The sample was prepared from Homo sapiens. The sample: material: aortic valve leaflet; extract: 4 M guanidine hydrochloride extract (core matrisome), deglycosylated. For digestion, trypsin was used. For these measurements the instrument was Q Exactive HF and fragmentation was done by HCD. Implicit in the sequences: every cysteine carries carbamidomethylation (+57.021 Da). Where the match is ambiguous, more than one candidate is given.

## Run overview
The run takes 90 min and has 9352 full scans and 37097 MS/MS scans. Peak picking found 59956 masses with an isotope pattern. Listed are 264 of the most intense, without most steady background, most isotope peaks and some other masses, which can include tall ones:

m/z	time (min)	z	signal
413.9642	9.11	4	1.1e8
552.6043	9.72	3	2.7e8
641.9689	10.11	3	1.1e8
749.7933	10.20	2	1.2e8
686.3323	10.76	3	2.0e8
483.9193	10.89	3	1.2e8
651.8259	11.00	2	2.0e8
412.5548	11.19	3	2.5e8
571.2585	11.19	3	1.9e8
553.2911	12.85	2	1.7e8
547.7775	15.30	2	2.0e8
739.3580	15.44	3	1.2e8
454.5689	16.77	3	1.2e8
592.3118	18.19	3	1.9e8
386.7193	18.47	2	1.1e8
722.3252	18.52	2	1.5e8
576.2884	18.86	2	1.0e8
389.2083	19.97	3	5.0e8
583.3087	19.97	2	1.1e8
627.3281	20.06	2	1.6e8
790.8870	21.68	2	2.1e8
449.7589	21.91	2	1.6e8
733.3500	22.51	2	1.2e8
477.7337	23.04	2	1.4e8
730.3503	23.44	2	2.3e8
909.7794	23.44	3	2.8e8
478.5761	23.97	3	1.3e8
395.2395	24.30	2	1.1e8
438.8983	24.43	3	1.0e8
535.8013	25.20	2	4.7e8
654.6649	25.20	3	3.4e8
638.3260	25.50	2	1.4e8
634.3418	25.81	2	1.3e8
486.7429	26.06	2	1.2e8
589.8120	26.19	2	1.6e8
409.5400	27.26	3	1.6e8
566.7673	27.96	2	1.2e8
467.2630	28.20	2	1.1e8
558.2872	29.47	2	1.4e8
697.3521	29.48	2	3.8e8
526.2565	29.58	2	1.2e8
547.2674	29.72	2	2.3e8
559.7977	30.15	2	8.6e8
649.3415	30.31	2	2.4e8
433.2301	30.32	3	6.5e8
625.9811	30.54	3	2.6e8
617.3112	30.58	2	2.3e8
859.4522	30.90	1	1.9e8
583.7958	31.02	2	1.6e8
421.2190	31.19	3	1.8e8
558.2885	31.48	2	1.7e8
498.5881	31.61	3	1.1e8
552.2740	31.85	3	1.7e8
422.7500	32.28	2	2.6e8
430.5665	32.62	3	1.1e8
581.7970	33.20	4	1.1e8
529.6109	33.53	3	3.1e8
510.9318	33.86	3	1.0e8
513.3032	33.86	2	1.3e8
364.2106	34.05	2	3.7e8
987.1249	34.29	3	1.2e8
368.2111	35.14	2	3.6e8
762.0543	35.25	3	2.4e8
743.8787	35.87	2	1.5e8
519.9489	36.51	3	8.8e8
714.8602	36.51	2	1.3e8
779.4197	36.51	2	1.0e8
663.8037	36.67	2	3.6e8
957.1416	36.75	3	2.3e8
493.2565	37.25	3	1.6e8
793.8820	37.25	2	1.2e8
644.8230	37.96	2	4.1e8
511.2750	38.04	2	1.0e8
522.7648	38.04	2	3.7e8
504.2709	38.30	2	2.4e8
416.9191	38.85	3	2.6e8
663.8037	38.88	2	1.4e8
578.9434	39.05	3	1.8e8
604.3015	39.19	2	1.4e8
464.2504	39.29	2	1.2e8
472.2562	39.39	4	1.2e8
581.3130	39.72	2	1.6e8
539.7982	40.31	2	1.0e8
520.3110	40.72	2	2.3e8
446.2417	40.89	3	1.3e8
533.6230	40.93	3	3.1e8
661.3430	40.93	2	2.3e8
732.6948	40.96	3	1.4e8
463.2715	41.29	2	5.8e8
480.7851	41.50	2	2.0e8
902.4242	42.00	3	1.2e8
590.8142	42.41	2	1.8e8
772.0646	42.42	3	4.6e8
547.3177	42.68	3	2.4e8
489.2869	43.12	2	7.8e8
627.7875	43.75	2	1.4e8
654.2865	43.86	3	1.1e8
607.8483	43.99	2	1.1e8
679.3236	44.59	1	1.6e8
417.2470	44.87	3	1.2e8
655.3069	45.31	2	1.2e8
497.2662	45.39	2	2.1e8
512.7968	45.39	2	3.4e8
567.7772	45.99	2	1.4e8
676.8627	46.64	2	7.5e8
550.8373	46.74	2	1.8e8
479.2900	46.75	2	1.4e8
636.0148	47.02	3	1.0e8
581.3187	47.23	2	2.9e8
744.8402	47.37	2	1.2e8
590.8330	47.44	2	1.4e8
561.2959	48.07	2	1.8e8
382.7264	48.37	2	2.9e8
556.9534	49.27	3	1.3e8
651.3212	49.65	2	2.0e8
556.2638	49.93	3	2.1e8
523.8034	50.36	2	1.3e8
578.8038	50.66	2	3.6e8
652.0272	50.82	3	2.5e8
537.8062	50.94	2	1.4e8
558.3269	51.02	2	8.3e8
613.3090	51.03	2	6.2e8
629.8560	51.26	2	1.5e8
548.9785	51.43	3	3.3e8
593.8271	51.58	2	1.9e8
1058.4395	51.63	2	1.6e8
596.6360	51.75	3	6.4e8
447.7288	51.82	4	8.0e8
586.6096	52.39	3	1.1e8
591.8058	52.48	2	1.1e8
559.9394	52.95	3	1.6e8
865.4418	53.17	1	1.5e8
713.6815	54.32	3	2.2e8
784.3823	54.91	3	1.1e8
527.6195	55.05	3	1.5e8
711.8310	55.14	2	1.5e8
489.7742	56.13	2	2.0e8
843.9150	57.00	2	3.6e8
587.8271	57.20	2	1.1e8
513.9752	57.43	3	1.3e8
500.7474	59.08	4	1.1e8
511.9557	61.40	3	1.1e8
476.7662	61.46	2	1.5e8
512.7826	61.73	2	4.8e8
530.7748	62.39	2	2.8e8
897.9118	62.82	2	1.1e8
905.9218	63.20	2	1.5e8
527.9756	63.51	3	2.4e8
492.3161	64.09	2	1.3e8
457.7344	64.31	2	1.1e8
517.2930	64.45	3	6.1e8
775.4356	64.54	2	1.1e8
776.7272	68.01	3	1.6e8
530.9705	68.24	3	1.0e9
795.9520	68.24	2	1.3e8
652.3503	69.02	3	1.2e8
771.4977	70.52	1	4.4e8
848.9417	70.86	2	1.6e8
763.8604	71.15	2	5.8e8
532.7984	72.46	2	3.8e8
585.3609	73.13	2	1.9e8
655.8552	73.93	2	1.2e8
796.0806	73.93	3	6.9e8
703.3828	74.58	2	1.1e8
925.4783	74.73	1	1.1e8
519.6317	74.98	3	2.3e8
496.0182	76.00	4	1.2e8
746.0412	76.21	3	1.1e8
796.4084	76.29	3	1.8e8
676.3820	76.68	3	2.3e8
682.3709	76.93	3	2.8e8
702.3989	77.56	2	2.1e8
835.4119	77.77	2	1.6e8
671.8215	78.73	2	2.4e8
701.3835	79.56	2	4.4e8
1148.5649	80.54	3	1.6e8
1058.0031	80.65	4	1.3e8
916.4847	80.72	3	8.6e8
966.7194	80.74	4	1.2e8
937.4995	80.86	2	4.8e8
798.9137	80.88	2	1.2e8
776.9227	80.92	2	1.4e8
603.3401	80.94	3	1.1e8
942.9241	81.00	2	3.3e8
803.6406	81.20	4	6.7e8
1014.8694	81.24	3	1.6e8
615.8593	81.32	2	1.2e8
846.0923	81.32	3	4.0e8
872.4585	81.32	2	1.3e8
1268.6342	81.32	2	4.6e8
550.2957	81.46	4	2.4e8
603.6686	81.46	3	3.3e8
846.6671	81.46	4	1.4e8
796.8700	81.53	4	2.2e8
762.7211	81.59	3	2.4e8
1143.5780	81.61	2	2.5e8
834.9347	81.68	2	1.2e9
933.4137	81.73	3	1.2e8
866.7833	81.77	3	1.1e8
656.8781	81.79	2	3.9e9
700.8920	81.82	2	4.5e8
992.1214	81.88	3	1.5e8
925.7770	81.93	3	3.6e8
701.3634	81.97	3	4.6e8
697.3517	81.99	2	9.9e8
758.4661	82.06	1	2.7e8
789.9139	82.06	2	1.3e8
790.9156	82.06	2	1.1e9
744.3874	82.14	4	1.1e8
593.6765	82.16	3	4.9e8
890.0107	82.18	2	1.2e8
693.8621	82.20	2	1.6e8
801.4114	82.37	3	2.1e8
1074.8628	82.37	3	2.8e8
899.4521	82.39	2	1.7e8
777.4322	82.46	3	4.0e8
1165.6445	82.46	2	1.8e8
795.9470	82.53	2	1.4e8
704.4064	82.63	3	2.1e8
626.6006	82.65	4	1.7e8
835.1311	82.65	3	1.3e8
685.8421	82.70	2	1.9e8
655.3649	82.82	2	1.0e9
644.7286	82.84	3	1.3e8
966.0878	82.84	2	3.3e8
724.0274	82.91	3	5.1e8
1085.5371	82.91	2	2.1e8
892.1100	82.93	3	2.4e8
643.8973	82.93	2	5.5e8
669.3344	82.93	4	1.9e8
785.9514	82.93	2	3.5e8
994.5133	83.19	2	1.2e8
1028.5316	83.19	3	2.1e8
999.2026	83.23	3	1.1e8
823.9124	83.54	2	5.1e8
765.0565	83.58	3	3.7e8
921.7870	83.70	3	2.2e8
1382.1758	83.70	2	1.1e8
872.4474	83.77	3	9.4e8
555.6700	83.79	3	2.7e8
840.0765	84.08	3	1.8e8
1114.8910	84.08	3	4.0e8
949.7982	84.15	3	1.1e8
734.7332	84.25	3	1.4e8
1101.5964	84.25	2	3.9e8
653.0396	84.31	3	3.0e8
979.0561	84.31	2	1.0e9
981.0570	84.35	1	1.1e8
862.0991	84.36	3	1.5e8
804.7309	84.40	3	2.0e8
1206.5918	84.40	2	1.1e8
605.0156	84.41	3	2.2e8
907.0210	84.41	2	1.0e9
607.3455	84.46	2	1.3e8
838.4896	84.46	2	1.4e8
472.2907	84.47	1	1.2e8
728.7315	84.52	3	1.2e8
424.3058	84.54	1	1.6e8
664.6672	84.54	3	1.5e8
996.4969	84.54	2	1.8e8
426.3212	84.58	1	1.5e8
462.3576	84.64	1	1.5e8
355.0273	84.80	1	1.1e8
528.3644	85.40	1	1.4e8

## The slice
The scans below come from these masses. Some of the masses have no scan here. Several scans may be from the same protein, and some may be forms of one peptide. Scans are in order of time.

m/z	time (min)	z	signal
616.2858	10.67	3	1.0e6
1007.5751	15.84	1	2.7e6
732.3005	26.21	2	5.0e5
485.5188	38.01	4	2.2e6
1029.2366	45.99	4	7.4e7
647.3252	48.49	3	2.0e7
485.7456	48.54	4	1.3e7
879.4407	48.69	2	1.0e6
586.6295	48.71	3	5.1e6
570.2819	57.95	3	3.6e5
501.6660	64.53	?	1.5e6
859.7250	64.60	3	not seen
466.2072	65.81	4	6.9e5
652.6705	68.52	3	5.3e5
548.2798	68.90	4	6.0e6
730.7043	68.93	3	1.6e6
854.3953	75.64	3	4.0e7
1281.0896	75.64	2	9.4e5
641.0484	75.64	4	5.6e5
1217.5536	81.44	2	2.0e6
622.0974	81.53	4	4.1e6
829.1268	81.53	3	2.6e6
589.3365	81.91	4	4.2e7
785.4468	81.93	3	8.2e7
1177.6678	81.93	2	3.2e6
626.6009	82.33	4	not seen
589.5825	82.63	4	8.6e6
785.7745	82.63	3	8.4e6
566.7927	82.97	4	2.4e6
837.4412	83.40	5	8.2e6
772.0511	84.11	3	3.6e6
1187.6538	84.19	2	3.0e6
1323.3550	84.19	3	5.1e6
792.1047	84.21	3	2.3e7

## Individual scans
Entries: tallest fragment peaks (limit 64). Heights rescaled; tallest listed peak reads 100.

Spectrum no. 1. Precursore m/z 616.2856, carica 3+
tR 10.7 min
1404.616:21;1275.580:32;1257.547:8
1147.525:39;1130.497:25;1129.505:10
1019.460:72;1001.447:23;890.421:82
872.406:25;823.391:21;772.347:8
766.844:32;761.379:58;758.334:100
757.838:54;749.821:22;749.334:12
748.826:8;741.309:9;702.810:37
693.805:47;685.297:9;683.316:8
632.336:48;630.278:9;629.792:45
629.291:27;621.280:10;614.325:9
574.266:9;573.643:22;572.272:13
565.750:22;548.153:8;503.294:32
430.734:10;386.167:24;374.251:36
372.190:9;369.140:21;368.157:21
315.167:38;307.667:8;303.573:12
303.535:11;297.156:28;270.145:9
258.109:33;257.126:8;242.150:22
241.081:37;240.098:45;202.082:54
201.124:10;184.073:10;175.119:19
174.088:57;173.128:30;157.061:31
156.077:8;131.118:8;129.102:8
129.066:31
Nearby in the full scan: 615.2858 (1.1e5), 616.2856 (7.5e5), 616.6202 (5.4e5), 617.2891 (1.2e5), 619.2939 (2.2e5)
Assignments:
758.334,y12-NH3++
890.421,y7
1019.460,y8
761.379,y6
174.088,a2
202.082,b2
757.838,y12-H2O++
632.336,y5
693.805,y11-H2O++
240.098,int(QE-H2O)
1147.525,y9
315.167,b3
702.810,y11++
374.251,y3
258.109,int(QE)
766.844,y12++
1275.580,y10
503.294,y4
173.128,int(SL-CO)
297.156,b3-H2O
629.291,y10-H2O++
1130.497,y9-NH3
872.406,y7-H2O
386.167,int(QEQ)
1001.447,y8-H2O
242.150,int(LQ)
565.750,y9-NH3++
368.157,int(QEQ-H2O)
823.391,y13++
1404.616,y11
572.272,b5
184.073,b2-H2O
1129.505,y9-H2O
201.124,int(SL)
574.266,y9++
372.190,y6-H2O++
614.325,y5-H2O
257.126,int(QQ)
129.102,y1-H2O
307.667,y5-H2O++
Top candidate: NSLQEQQEEEEEARK [99%]

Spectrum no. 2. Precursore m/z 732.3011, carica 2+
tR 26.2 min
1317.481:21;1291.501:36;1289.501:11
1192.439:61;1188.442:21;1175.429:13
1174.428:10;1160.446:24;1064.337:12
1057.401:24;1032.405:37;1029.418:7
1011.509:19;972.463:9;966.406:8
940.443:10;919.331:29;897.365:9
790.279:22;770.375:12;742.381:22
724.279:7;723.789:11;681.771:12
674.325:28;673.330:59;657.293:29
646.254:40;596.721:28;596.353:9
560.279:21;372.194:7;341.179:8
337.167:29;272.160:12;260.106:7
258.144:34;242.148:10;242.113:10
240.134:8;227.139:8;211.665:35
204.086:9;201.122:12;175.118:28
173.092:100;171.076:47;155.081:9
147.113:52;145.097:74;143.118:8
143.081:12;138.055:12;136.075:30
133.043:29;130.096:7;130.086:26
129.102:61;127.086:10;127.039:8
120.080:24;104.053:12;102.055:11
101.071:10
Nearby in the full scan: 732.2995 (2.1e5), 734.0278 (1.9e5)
Assignments: no ion series assigned
Top candidate: not identified

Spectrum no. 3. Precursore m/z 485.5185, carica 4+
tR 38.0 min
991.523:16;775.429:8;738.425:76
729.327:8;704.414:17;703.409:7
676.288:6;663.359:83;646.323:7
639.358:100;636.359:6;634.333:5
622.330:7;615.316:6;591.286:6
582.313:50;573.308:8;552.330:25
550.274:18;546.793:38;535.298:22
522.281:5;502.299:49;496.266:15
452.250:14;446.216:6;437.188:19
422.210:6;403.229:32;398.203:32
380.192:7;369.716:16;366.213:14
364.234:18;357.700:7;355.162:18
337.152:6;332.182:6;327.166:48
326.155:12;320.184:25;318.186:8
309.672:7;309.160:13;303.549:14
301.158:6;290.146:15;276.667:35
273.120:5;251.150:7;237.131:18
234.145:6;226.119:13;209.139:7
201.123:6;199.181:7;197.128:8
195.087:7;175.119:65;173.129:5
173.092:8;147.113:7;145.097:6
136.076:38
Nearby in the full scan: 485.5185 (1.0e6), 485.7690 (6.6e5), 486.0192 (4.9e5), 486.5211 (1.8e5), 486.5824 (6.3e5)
Assignments:
639.358,y5
663.359,b6
738.425,y6
175.119,y1
582.313,y11++
502.299,y4
546.793,y10++
403.229,y3
320.184,y5++
535.298,b5
437.188,int(HGNQ)
355.162,int(TN(-nh3)GV)
364.234,b3
369.716,y6++
991.523,y9
496.266,y9++
290.146,y2
573.308,y11-H2O++
173.092,int(AT)
195.087,int(HG)
646.323,b6-NH3
622.330,y5-NH3
251.150,int(IH)
199.181,a2
332.182,b6++
145.097,int(AT-CO)
273.120,y2-NH3
Top candidate: IIHGNQIATN(-nh3)GVVHVIDR [70%]

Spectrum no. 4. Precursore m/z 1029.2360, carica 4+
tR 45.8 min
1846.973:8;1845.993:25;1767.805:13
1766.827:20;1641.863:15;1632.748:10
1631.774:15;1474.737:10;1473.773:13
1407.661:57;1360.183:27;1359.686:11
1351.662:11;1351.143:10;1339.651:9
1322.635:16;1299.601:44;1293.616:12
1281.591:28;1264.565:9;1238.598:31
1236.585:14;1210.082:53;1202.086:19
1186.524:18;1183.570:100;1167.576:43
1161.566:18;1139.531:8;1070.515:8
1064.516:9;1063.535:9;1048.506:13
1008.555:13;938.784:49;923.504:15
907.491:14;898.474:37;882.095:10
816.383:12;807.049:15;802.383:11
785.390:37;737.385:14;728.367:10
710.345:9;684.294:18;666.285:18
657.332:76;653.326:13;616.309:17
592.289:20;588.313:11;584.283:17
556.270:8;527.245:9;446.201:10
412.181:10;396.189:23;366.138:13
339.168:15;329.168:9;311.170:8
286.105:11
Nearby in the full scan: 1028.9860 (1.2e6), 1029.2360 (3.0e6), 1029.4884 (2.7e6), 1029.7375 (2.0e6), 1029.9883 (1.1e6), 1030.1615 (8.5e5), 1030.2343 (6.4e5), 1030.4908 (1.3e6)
Assignments:
1202.086,b22-NH3++
1641.863,b14
802.383,y14-H2O++
527.245,b9-H2O++
Top candidate: MSTVHEILCKLSLEGDHSTPPSAYGSVKAYTN(deam)FDAER as its M+2 isotope [20%]; alternatively MSTVHEILCKLSLEGDHSTPPSAYGSVKAYTNFDAER as its M+3 isotope [10%]
Deamidation and a 13C precursor both add about 1 Da.

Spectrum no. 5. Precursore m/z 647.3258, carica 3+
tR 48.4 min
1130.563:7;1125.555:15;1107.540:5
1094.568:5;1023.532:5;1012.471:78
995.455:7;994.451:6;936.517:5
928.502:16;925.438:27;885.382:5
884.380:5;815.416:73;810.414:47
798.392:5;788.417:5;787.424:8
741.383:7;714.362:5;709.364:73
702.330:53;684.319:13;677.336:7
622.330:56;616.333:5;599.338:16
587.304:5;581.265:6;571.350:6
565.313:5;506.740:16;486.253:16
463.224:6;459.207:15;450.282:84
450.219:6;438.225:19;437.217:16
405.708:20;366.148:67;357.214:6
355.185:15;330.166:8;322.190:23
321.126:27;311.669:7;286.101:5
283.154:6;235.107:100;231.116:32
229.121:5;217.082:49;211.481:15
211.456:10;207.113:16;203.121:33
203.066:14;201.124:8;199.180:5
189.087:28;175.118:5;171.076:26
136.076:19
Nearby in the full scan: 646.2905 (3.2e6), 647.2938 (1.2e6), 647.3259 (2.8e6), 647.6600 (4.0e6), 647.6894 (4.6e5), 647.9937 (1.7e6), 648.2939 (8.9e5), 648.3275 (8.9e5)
Assignments:
450.282,y3
1012.471,y9
815.416,b7
709.364,y6
622.330,y5
702.330,b6
217.082,b2
810.414,y7
189.087,a2
925.438,y8
405.708,y7++
486.253,int(DLEK)
928.502,b8
506.740,y9++
1125.555,y10
355.185,y6++
459.207,b4
203.066,int(SD)
684.319,b6-H2O
787.424,a7
201.124,int(IS)
330.166,b3
311.669,y5++
1130.563,b10
741.383,y13++
677.336,y12++
995.455,y9-H2O iso1
994.451,y9-H2O
463.224,y8++
357.214,int(KDI)
565.313,y4
798.392,b7-NH3
587.304,b5
1107.540,y10-H2O
Top candidate: TDLEKDIISDTSGDFRK [99%]

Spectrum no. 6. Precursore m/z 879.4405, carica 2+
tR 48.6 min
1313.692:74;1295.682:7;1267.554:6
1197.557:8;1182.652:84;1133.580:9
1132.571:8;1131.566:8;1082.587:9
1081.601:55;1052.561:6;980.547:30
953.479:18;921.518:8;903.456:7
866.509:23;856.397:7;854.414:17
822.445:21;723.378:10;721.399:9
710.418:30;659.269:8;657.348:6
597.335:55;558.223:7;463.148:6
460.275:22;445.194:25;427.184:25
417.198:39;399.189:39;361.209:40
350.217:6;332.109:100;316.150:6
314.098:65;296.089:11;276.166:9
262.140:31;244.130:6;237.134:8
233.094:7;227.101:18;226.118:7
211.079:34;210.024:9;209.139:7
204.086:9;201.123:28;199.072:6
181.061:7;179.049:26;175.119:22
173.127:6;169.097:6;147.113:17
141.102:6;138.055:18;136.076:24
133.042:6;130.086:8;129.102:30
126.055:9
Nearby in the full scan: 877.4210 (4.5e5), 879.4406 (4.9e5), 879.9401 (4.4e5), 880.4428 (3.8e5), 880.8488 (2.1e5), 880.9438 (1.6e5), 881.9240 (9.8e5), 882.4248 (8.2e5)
Assignments:
332.109,b3
1182.652,y11
1313.692,y12
314.098,b3-H2O
597.335,y5
1081.601,y10
361.209,y3
417.198,a4
262.140,y2
980.547,y9
129.102,y1-H2O
710.418,y6
427.184,b4-H2O
445.194,b4
866.509,y8
460.275,y4
147.113,y1
130.086,y1-NH3
237.134,int(HV)
659.269,b6-H2O
558.223,b5-H2O
1295.682,y12-H2O
209.139,int(HV-CO)
233.094,int(MT)
657.348,y12++
316.150,int(SDI)
350.217,int(VIH)
199.072,b2-H2O
244.130,y2-H2O
Top candidate: ESDIMTTNGVIHVVDK [99%]

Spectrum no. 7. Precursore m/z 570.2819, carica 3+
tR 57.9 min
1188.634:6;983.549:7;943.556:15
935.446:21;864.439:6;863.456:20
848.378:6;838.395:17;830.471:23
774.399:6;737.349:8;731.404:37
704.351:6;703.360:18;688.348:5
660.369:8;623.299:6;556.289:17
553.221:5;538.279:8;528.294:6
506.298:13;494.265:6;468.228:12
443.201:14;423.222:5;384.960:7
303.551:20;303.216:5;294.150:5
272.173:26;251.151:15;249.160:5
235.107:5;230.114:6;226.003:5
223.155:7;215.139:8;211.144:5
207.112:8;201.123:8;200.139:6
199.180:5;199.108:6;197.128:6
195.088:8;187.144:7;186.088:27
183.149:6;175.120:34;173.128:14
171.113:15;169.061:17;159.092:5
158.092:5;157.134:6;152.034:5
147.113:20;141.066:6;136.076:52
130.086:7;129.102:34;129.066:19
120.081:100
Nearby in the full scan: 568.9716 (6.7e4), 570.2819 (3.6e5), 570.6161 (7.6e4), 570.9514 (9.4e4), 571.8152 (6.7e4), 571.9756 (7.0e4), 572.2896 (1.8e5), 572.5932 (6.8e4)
Assignments:
120.081,immonium F
129.102,y1-H2O
935.446,y8
147.113,y1
703.360,b6
838.395,y7
556.289,b5
443.201,b4
468.228,y8++
538.279,b5-H2O
195.088,b2
737.349,y6
130.086,y1-NH3
494.265,y4
774.399,b7
623.299,y5
528.294,a5
423.222,y3
Top candidate: GHFTLFAPTNEAFEK [99%]

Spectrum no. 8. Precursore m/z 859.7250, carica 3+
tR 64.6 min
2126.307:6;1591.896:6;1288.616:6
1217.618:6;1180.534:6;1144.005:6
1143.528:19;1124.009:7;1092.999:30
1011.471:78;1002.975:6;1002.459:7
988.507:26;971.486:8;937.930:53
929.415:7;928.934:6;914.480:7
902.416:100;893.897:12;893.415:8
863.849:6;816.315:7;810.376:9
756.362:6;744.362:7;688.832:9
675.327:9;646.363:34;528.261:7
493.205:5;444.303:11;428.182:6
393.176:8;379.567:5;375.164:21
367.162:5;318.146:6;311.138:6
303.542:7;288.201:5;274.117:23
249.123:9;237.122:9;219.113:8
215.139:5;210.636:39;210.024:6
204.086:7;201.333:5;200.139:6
Assignments:
902.416,y15++
1011.471,y17++
937.930,y16++
646.363,y5
1092.999,y18++
988.507,y8
274.117,b3-H2O
375.164,b4-H2O
1143.528,y19++
893.897,y15-NH3++
444.303,y3
810.376,y13++
249.123,int(FT)
688.832,y11++
393.176,b4
971.486,y8-NH3
219.113,int(FA)
893.415,y15-H2O++
929.415,y16-NH3++
1002.459,y17-H2O++
744.362,y6-NH3
928.934,y16-H2O++
311.138,int(YF)
Top candidate: GSFTYFAPSNEAW(ox)DNLDSDIRR [35%]

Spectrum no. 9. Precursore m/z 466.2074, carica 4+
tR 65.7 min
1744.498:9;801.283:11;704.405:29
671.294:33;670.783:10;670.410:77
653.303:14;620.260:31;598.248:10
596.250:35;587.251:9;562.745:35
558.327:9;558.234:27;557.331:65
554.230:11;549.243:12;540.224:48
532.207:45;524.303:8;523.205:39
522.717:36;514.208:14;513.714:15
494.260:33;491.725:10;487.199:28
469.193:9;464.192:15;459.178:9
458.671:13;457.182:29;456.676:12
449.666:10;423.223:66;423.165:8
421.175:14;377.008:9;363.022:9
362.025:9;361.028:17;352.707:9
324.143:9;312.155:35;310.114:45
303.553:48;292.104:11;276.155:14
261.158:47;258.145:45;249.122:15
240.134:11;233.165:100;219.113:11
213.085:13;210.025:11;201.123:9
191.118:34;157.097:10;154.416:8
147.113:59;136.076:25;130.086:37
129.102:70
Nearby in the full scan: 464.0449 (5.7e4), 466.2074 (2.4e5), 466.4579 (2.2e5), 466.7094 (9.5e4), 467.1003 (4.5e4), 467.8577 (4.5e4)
Assignments: no ion series assigned
Top candidate: unassigned

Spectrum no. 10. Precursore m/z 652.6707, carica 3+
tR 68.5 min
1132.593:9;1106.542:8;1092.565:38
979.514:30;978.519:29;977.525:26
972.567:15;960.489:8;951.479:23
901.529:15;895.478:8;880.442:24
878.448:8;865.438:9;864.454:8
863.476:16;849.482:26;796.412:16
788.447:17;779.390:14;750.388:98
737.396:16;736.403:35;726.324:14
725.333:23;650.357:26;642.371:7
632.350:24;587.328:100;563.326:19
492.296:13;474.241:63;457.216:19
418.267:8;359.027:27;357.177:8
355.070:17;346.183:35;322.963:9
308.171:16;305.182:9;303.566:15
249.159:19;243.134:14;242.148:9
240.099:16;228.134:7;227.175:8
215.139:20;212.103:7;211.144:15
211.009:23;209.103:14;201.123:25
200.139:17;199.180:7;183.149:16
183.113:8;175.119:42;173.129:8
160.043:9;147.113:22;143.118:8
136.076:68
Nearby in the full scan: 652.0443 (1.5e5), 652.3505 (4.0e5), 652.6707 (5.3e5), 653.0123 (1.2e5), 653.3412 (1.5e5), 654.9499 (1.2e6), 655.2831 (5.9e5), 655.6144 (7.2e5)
Assignments:
750.388,y14++
201.123,y4-NH3++
725.333,b7
147.113,y1
457.216,b4
788.447,y7
972.567,y9
901.529,y8
305.182,y3
1132.593,y10
418.267,y4
642.371,y6-NH3
Top candidate: GRDQGPNVCALQ(deam)QILGTK [70%]; alternatively GRDQGPNVCALQQ(deam)ILGTK [30%]
Same sequence; the site is what is uncertain.

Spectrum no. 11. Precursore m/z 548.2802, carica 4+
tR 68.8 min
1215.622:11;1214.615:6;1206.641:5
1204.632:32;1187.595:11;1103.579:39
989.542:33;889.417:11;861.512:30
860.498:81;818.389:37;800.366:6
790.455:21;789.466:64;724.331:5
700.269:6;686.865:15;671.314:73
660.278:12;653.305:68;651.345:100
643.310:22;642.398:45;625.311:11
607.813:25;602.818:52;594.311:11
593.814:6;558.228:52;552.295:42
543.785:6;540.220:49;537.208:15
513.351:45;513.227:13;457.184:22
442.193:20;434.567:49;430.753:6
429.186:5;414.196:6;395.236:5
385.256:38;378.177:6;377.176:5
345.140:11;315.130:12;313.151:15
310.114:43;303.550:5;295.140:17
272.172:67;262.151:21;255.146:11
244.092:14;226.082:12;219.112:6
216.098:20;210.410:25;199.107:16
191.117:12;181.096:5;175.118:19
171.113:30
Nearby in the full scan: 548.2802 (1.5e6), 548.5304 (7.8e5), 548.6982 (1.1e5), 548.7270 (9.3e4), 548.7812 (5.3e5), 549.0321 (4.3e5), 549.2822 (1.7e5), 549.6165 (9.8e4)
Assignments:
651.345,y11++
860.498,y7
671.314,b6
653.305,b6-H2O
272.172,y2
789.466,y6
558.228,b5
602.818,y10++
540.220,b5-H2O
434.567,y11+++
513.351,y4
642.398,y5
310.114,b3
552.295,y9++
1103.579,y9
385.256,y3
818.389,b7
989.542,y8
1204.632,y10
171.113,int(PT-CO)
457.184,b4
216.098,int(TN)
442.193,int(PTNE)
175.118,y1
295.140,int(PTN-H2O)
199.107,int(PT)
686.865,y12++
313.151,int(PTN)
244.092,int(NE)
513.227,int(PTNEA)
226.082,int(NE-H2O)
315.130,int(NEA)
191.117,int(FA-CO)
1187.595,y10-NH3
594.311,y10-NH3++
255.146,y2-NH3
889.417,b8
345.140,int(TNE)
593.814,y10-H2O++
800.366,b7-H2O
430.753,y7++
219.112,int(FA)
429.186,a4
395.236,y6++
181.096,int(PT-H2O)
Top candidate: DGHFTLFAPTNEAFEKLPR [99%]

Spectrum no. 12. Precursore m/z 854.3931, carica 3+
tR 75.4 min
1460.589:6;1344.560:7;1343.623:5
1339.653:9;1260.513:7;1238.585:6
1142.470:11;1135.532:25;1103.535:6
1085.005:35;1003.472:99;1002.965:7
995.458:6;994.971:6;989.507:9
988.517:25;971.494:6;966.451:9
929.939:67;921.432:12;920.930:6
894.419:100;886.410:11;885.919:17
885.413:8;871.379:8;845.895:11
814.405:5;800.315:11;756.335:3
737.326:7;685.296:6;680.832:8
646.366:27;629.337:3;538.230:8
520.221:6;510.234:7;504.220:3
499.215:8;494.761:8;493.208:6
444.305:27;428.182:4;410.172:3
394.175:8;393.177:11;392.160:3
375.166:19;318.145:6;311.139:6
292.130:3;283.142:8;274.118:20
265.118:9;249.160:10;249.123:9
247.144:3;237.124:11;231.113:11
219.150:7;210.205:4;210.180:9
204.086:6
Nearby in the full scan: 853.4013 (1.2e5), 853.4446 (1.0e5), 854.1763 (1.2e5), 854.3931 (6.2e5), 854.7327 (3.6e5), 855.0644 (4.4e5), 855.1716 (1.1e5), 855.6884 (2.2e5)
Assignments:
894.419,y15++
1003.472,y17++
929.939,y16++
1085.005,y18++
646.366,y5
444.305,y3
1135.532,y19++
988.517,y8
274.118,b3-H2O
375.166,b4-H2O
885.919,y15-H2O++ iso1
921.432,y16-NH3++
237.124,int(TY-CO)
393.177,b4
231.113,int(FT-H2O)
845.895,y14++
249.123,int(FT)
265.118,int(TY)
499.215,int(PSNEA)
885.413,y15-H2O++
283.142,int(YF-CO)
494.761,y8++
538.230,b5-H2O
680.832,y11++
920.930,y16-H2O++
971.494,y8-NH3
311.139,int(YF)
1103.535,y9
685.296,b6-H2O
292.130,b3
756.335,b7-H2O
629.337,y5-NH3
Top candidate: GSFTYFAPSNEAWDNLDSDIRR [99%]

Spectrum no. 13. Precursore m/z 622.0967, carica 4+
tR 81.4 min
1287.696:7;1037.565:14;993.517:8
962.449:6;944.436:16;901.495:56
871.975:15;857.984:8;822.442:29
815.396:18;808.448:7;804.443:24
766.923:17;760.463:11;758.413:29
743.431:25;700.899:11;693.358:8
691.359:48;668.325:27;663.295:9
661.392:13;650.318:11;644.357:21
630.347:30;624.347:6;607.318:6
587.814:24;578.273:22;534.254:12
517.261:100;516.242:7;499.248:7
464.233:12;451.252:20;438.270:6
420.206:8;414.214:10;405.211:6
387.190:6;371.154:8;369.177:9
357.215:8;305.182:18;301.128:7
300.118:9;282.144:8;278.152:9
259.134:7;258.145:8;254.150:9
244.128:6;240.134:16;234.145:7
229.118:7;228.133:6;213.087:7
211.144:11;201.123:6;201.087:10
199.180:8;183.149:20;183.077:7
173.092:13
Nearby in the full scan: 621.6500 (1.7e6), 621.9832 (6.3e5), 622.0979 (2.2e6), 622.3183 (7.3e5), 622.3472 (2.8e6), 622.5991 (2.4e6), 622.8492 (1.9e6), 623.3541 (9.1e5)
Assignments:
517.261,y5
630.347,y6
822.442,b15++
758.413,b14++
743.431,y7
587.814,b11++
644.357,b12++
305.182,y3
871.975,b16++
1037.565,b10
700.899,b13++
300.118,int(PDS)
371.154,int(PDSA)
420.206,y4
357.215,b3
1287.696,b12
259.134,y5++
499.248,y5-H2O
244.128,b2
201.123,y2-NH3
438.270,b4-H2O
Top candidate: KDIVTN(-nh3)NGVIHLIDQVLIPDSAK [35%]; alternatively KDIVTNN(-nh3)GVIHLIDQVLIPDSAK [35%]
Same sequence; the site is what is uncertain.

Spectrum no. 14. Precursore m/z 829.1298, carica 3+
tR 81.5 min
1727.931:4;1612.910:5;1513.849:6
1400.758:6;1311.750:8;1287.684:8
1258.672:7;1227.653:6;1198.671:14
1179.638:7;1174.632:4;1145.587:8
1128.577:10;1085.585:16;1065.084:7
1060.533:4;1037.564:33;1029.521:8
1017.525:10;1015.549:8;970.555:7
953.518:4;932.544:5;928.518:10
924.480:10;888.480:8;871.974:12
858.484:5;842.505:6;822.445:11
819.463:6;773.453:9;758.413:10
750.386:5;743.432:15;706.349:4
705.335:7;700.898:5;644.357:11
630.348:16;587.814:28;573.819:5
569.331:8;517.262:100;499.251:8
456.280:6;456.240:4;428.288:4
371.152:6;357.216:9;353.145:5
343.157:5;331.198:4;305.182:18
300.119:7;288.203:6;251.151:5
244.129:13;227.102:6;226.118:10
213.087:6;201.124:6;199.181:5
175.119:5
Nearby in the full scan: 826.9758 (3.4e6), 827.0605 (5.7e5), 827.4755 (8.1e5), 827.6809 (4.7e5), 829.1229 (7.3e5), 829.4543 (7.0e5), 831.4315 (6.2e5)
Assignments:
517.262,y5
1037.564,b10
587.814,b11++
305.182,y3
630.348,y6
1085.585,y10
743.432,y7
1198.671,y11
244.129,b2
871.974,b16++
644.357,b12++
822.445,b15++
226.118,b2-H2O
924.480,b9
928.518,b17++
758.413,b14++
357.216,b3
1311.750,y12
1015.549,y19++
499.251,y5-H2O
970.555,y9
300.119,int(PDS)
1065.084,y20++
201.124,y2-NH3
213.087,int(PD)
456.280,b4
842.505,y8
227.102,b2-NH3
251.151,int(IH)
700.898,b13++
750.386,b7-H2O
428.288,a4
1174.632,b11
Top candidate: KDIVTNN(-nh3)GVIHLIDQVLIPDSAK [35%]; alternatively KDIVTN(-nh3)NGVIHLIDQVLIPDSAK [35%]
Same sequence; the site is what is uncertain.

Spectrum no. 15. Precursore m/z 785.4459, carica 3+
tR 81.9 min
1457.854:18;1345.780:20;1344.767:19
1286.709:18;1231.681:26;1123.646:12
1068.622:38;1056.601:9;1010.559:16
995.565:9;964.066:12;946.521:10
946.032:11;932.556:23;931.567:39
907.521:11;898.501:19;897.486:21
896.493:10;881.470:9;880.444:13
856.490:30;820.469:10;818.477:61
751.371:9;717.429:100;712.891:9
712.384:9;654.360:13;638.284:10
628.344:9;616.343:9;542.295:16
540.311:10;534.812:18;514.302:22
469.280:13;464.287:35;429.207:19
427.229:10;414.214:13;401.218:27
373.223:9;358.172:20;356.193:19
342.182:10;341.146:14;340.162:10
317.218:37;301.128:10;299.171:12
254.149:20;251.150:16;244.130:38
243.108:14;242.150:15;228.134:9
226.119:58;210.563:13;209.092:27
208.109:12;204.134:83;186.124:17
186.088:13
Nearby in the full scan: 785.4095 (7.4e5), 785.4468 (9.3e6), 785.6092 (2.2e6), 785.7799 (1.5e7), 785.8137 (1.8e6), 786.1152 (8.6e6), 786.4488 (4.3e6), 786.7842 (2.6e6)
Assignments:
717.429,y7
204.134,y2
818.477,y8
226.119,b2-H2O
931.567,y9
244.130,b2
1068.622,y10
317.218,y3
464.287,y4
401.218,int(PGVF)
1231.681,y11
514.302,int(PGVFI)
897.486,b8
254.149,int(PGV)
358.172,b3
1345.780,y12 iso1
1344.767,y12
356.193,int(LQN)
898.501,y16-NH3++
429.207,b4
534.812,y10++
1286.709,b11
1457.854,y13
186.124,y2-H2O
542.295,b5
1010.559,b9
251.150,int(HL)
242.150,int(LQ)
243.108,int(QN)
341.146,b3-NH3
414.214,int(LYH)
469.280,int(LQNI)
880.444,b8-NH3
186.088,int(NA)
1123.646,b10
299.171,int(NAL)
946.032,b17++
301.128,int(YH)
340.162,b3-H2O
427.229,int(NALQ)
896.493,b16++
712.891,b12++ iso1
228.134,int(NI)
712.384,b12++
616.343,y11++
Top candidate: DKNALQNIILYHLTPGVFIGK [99%]

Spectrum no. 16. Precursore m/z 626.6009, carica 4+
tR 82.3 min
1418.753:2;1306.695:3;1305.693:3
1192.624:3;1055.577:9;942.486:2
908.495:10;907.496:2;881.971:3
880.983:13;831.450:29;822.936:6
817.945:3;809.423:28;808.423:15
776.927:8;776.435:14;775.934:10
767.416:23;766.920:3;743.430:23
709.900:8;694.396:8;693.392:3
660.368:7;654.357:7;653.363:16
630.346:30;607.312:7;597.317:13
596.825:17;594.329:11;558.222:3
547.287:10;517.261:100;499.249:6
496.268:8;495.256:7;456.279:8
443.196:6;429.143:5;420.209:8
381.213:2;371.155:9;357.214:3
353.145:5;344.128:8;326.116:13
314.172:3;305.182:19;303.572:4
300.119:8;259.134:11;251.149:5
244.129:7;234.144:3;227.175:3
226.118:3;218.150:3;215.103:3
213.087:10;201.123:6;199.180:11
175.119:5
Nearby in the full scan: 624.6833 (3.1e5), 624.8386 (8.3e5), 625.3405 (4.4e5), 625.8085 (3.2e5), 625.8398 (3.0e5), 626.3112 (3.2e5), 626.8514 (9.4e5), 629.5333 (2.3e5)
Assignments:
517.261,y5
630.346,y6
831.450,b15++
767.416,b14++
743.430,y7
305.182,y3
596.825,b11++
653.363,b12++
880.983,b16++
259.134,y5++
199.180,int(LI-CO)
908.495,y17-NH3++
213.087,int(PD)
1055.577,b10
371.155,int(PDSA)
420.209,y4
300.119,int(PDS)
456.279,b4
709.900,b13++
244.129,b2
654.357,b6-NH3
499.249,y5-H2O
822.936,b15-NH3++
201.123,y2-NH3
251.149,int(IH)
227.175,int(LI)
218.150,y2
226.118,b2-H2O
1192.624,b11
357.214,b3
942.486,b9
Top candidate: KDIVTNN(deam)GVIHLIDQVLIPDSAK [75%]; alternatively KDIVTN(deam)NGVIHLIDQVLIPDSAK [25%]
Same sequence; the site is what is uncertain.

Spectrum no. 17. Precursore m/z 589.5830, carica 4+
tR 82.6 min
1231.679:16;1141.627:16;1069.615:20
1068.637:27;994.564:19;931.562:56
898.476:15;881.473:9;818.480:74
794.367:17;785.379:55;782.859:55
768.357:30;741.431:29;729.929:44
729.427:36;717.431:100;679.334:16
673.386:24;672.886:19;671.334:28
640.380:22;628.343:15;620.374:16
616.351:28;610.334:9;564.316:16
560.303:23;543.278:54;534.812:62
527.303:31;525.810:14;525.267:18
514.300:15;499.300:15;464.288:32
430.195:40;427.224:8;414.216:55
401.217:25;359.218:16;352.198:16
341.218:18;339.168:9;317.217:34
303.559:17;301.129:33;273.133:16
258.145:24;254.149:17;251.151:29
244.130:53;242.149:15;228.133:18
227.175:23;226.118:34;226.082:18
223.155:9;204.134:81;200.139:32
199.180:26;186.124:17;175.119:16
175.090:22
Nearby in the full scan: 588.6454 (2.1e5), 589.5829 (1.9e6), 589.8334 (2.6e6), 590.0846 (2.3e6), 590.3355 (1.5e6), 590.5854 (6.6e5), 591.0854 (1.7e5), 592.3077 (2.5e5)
Compared with scan 15, this peptide measures about 0.99 Da heavier. Shared peaks include that scan's y4, y7, y8, y9, y10, y10++, y11 and y11++. Shifted by that mass: that scan's b4 to 430.195, b5 to 543.278, b8 to 898.476.
Assignments:
717.431,y7
204.134,y2
818.480,y8
534.812,y10++
931.562,y9
785.379,b7
414.216,int(LYH)
543.278,b5
244.130,b2
729.929,y13++ iso1
430.195,b4
729.427,y13++
317.217,y3
226.118,b2-H2O
301.129,int(YH)
464.288,y4
200.139,int(NI-CO)
768.357,b7-NH3
251.151,int(HL)
671.334,b6
616.351,y11++
1068.637,y10
199.180,int(II-CO)
401.217,int(PGVF)
673.386,y12++ iso1
227.175,int(II)
672.886,y12++
228.133,int(NI)
341.218,int(NII)
525.267,b5-H2O
186.124,y2-H2O
254.149,int(PGV)
620.374,y6
352.198,int(HLT)
359.218,y7++
273.133,int(YH-CO)
1231.679,y11
514.300,int(PGVFI)
242.149,int(LQ)
898.476,b8
525.810,y10-H2O++
223.155,int(HL-CO)
Top candidate: DKN(deam)ALQNIILYHLTPGVFIGK [95%]

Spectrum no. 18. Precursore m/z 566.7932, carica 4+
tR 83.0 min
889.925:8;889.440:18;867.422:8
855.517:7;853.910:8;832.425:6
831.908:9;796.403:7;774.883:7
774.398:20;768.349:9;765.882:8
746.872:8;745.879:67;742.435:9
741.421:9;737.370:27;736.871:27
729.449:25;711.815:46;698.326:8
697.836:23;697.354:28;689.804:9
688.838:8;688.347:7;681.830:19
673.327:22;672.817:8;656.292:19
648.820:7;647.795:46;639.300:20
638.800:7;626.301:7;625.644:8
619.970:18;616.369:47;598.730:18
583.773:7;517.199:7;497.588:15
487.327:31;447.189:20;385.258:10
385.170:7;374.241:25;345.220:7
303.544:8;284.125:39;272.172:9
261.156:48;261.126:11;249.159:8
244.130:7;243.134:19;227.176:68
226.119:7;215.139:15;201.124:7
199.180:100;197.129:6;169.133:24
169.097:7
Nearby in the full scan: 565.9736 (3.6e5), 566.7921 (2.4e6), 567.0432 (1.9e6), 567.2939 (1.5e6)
Assignments:
199.180,a2
227.176,b2
745.879,y13++
261.156,y2
616.369,y5
284.125,int(PAD)
487.327,y4
697.354,y12++
737.370,y13-NH3++
736.871,y13-H2O++
374.241,y3
729.449,y6
169.133,int(PV-CO)
774.398,b7
639.300,y11-NH3++
447.189,int(YPAD)
243.134,int(LE)
889.440,y16++
215.139,int(LE-CO)
261.126,int(YP)
688.838,y12-NH3++
853.910,y15++
169.097,int(PA)
796.403,y14++
244.130,y2-NH3
385.170,int(PADT)
688.347,y12-H2O++
197.129,int(PV)
Top candidate: LLYPADTPVGNDQLLEILNK plus a calcium ion in place of two protons (+37.947 Da), site not determined [90%]

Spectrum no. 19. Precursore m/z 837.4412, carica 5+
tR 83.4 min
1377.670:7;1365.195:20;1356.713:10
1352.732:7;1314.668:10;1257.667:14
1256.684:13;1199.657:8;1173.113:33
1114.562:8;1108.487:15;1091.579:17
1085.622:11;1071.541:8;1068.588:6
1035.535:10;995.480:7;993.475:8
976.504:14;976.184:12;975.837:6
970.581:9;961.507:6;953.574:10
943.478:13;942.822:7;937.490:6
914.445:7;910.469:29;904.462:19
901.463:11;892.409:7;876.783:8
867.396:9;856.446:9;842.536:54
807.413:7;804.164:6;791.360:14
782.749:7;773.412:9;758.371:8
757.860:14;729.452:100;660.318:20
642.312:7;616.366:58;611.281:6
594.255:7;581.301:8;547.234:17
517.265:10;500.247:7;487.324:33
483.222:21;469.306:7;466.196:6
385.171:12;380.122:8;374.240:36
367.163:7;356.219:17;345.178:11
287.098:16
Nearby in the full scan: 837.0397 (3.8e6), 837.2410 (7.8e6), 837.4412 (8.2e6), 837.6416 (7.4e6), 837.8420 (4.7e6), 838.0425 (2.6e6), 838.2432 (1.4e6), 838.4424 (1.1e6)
Assignments:
729.452,y6
616.366,y5
842.536,y7
374.240,y3
487.324,y4
1173.113,b21++
910.469,b25+++
483.222,int(PVGND)
1365.195,b25++
660.318,b6
356.219,y6-H2O++
1091.579,b20++
547.234,b5
287.098,int(GND)
1108.487,b10
791.360,b7
757.860,b14++
1256.684,y11
385.171,int(PADT)
1085.622,y9
345.178,b3
953.574,y8-NH3
1314.668,b24++
970.581,y8
1199.657,y10
876.783,b24+++
914.445,b17++
469.306,int(LLEI)
1377.670,b13
642.312,b6-H2O
942.822,b26+++
892.409,b8
975.837,b27+++
1068.588,y9-NH3
611.281,int(PVGNDQ)
Top candidate: SKESDIMTTN(deam)GVIHVVDKLLYPADTPVGNDQLLEILNK as its M+2 isotope [90%]

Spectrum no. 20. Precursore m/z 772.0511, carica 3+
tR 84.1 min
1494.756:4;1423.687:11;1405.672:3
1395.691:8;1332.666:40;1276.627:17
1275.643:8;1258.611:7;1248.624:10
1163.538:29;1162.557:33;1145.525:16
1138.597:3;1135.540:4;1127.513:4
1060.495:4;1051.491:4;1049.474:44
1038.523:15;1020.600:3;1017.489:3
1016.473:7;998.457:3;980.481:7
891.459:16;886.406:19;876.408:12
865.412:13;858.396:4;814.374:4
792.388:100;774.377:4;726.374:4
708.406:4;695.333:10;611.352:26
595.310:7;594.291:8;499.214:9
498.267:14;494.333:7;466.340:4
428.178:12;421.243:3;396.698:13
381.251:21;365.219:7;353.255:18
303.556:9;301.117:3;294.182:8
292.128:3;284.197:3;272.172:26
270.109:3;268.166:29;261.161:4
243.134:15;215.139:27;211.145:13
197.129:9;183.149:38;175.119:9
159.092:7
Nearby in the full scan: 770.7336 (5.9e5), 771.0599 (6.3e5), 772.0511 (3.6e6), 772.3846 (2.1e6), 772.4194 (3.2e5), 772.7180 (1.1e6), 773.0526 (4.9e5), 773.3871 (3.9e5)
Assignments:
792.388,y7
1163.538,b10
215.139,a2
1276.627,b11
891.459,y8
1145.525,b10-H2O
243.134,b2
1038.523,y9
396.698,y7++
865.412,y15++
428.178,int(PTND)
876.408,b8
1423.687,b12
695.333,y6
1248.624,a11
499.214,int(PTNDA)
197.129,int(VP)
294.182,y2
594.291,y5
1395.691,a12
1258.611,b11-H2O
365.219,y3
159.092,immonium W
1135.540,a10
774.377,y7-H2O
261.161,int(LF)
858.396,b8-H2O
301.117,int(NDA)
1405.672,b12-H2O
Top candidate: ELLTQPGDWTLFVPTNDAFK with a sodium ion in place of a proton (+21.982 Da) (unlocalised) [90%]

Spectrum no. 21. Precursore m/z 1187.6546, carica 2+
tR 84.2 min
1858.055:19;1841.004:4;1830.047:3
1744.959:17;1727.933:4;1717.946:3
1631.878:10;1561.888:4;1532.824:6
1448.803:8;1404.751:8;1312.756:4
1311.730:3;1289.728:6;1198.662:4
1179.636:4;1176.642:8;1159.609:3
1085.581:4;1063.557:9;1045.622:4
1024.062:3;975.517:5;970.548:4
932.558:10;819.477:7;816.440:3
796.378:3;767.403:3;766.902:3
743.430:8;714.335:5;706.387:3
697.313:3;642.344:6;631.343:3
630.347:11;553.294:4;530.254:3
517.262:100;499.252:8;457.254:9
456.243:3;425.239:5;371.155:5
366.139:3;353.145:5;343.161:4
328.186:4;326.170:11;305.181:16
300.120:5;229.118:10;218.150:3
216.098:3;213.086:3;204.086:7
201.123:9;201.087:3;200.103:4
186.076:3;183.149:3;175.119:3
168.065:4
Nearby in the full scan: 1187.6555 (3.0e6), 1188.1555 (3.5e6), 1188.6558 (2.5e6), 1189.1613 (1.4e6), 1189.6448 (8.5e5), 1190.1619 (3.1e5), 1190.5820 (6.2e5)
Assignments:
517.262,y5
1858.055,b17
1744.959,b16
305.181,y3
630.347,y6
326.170,int(IPD)
229.118,b2
1631.878,b15
1063.557,b10
201.123,a2
1176.642,b11
1404.751,b13
1448.803,y13
743.430,y7
499.252,y5-H2O
1532.824,b14
1289.728,b12
300.120,int(PDS)
371.155,int(PDSA)
714.335,b7
1085.581,y10
1727.933,b16-NH3
1198.662,y11
343.161,int(DQV)
970.548,y9
1561.888,y14
1841.004,b17-NH3
328.186,b3
816.440,b15++
796.378,b8-NH3
218.150,y2
697.313,b7-NH3
213.086,int(PD)
1311.730,y12
767.403,b14++ iso1
766.902,b14++
1830.047,a17
216.098,int(TN)
456.243,int(IDQV)
1024.062,y19++
1159.609,b11-NH3
Top candidate: DIVTNNGVIHLIDQVLIPDSAK [99%]

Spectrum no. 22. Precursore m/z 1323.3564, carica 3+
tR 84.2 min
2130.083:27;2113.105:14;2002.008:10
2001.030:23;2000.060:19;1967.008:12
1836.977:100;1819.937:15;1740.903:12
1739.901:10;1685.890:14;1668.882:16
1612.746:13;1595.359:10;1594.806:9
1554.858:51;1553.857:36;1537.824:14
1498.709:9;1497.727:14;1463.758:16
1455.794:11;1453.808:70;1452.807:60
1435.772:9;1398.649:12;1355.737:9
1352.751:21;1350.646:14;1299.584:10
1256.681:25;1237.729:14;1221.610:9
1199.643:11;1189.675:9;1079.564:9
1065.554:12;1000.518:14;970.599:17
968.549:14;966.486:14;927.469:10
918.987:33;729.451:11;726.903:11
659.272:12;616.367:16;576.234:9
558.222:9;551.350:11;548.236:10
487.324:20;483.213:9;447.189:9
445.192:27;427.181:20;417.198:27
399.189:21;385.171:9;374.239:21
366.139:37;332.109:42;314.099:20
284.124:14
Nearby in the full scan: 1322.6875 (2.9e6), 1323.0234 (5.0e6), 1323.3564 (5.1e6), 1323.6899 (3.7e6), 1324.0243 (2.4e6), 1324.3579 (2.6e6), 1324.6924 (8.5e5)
Assignments:
1836.977,y17
1453.808,y13 iso1
1452.807,y13
1554.858,y14 iso1
332.109,b3
1553.857,y14
918.987,y17++
2130.083,b19
417.198,a4
445.192,b4
1256.681,y11
374.239,y3
427.181,b4-H2O
314.099,b3-H2O
487.324,y4
2000.060,y18
970.599,y8
616.367,y5
1668.882,y15
1819.937,y17-NH3
1497.727,b14
284.124,int(PAD)
1000.518,y18++
2113.105,y19
1612.746,b15
659.272,b6-H2O
1740.903,y16 iso1
1967.008,b18
1065.554,b19++
1398.649,b13
729.451,y6
726.903,y13++
1199.643,y10
548.236,a5
1739.901,y16
927.469,b17++
1299.584,b12
558.222,b5-H2O
1435.772,y13-NH3
576.234,b5
385.171,int(PADT)
1498.709,b28++
1355.737,y12
447.189,int(SDIM)
Top candidate: ESDIMTTN(deam)GVIHVVDKLLYPADTPVGNDQLLEILNK as its M+2 isotope [90%]

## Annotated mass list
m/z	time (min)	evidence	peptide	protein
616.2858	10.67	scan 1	NSLQEQQEEEEEARK	MYH10
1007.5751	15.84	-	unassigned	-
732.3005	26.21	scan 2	unassigned	-
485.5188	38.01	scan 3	IIHGNQIATN(-nh3)GVVHVIDR (uncertain)	POSTN, if the peptide is right
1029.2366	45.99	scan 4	MSTVHEILCKLSLEGDHSTPPSAYGSVKAYTN(deam)FDAER as its M+2 isotope (only a guess)	ANXA2 (or a close relative), if the peptide is right
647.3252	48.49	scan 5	TDLEKDIISDTSGDFRK	ANXA2 (or a close relative)
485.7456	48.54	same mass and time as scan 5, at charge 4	TDLEKDIISDTSGDFRK	ANXA2 (or a close relative)
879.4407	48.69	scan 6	ESDIMTTNGVIHVVDK	POSTN
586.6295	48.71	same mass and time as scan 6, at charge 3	ESDIMTTNGVIHVVDK	POSTN
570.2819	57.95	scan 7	GHFTLFAPTNEAFEK	POSTN
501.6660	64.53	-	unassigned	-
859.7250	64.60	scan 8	GSFTYFAPSNEAW(ox)DNLDSDIRR (only a guess)	POSTN, if the peptide is right
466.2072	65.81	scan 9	unassigned	-
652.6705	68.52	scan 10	GRDQGPNVCALQ(deam)QILGTK (site uncertain)	POSTN
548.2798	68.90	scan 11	DGHFTLFAPTNEAFEKLPR	POSTN
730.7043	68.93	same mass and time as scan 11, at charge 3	DGHFTLFAPTNEAFEKLPR	POSTN
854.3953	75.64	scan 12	GSFTYFAPSNEAWDNLDSDIRR	POSTN
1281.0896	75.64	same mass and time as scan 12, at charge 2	GSFTYFAPSNEAWDNLDSDIRR	POSTN
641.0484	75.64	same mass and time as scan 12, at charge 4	GSFTYFAPSNEAWDNLDSDIRR	POSTN
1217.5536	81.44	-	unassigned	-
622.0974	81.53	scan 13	KDIVTN(-nh3)NGVIHLIDQVLIPDSAK (only a guess)	POSTN, if the peptide is right
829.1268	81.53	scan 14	KDIVTNN(-nh3)GVIHLIDQVLIPDSAK (only a guess)	POSTN, if the peptide is right
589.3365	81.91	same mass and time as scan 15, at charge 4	DKNALQNIILYHLTPGVFIGK	POSTN
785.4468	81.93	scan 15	DKNALQNIILYHLTPGVFIGK	POSTN
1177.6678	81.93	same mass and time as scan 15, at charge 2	DKNALQNIILYHLTPGVFIGK	POSTN
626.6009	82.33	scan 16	KDIVTNN(deam)GVIHLIDQVLIPDSAK (site uncertain)	POSTN
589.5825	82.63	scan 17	DKN(deam)ALQNIILYHLTPGVFIGK	POSTN
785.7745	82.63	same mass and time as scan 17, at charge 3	DKN(deam)ALQNIILYHLTPGVFIGK	POSTN
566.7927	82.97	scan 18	LLYPADTPVGNDQLLEILNK, carrying a calcium ion in place of two protons (+37.947 Da) at an undetermined site	POSTN
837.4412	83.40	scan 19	SKESDIMTTN(deam)GVIHVVDKLLYPADTPVGNDQLLEILNK as its M+2 isotope	POSTN
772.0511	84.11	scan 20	ELLTQPGDWTLFVPTNDAFK with a sodium ion in place of a proton (+21.982 Da) (unlocalised)	POSTN
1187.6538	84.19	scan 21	DIVTNNGVIHLIDQVLIPDSAK	POSTN
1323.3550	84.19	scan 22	ESDIMTTN(deam)GVIHVVDKLLYPADTPVGNDQLLEILNK as its M+2 isotope	POSTN
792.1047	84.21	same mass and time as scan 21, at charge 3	DIVTNNGVIHLIDQVLIPDSAK	POSTN

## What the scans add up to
- Scans 6, 7, 10, 11, 12, 15, 16, 17, 18, 19, 20, 21 and 22: 12 peptides of Periostin (POSTN, Q15063). These scans cover residues 36-53, 130-151, 266-284, 349-371, 523-542, 555-575 and 609-646 of its 836 residues. Scans 3, 8, 13 and 14 may belong here too.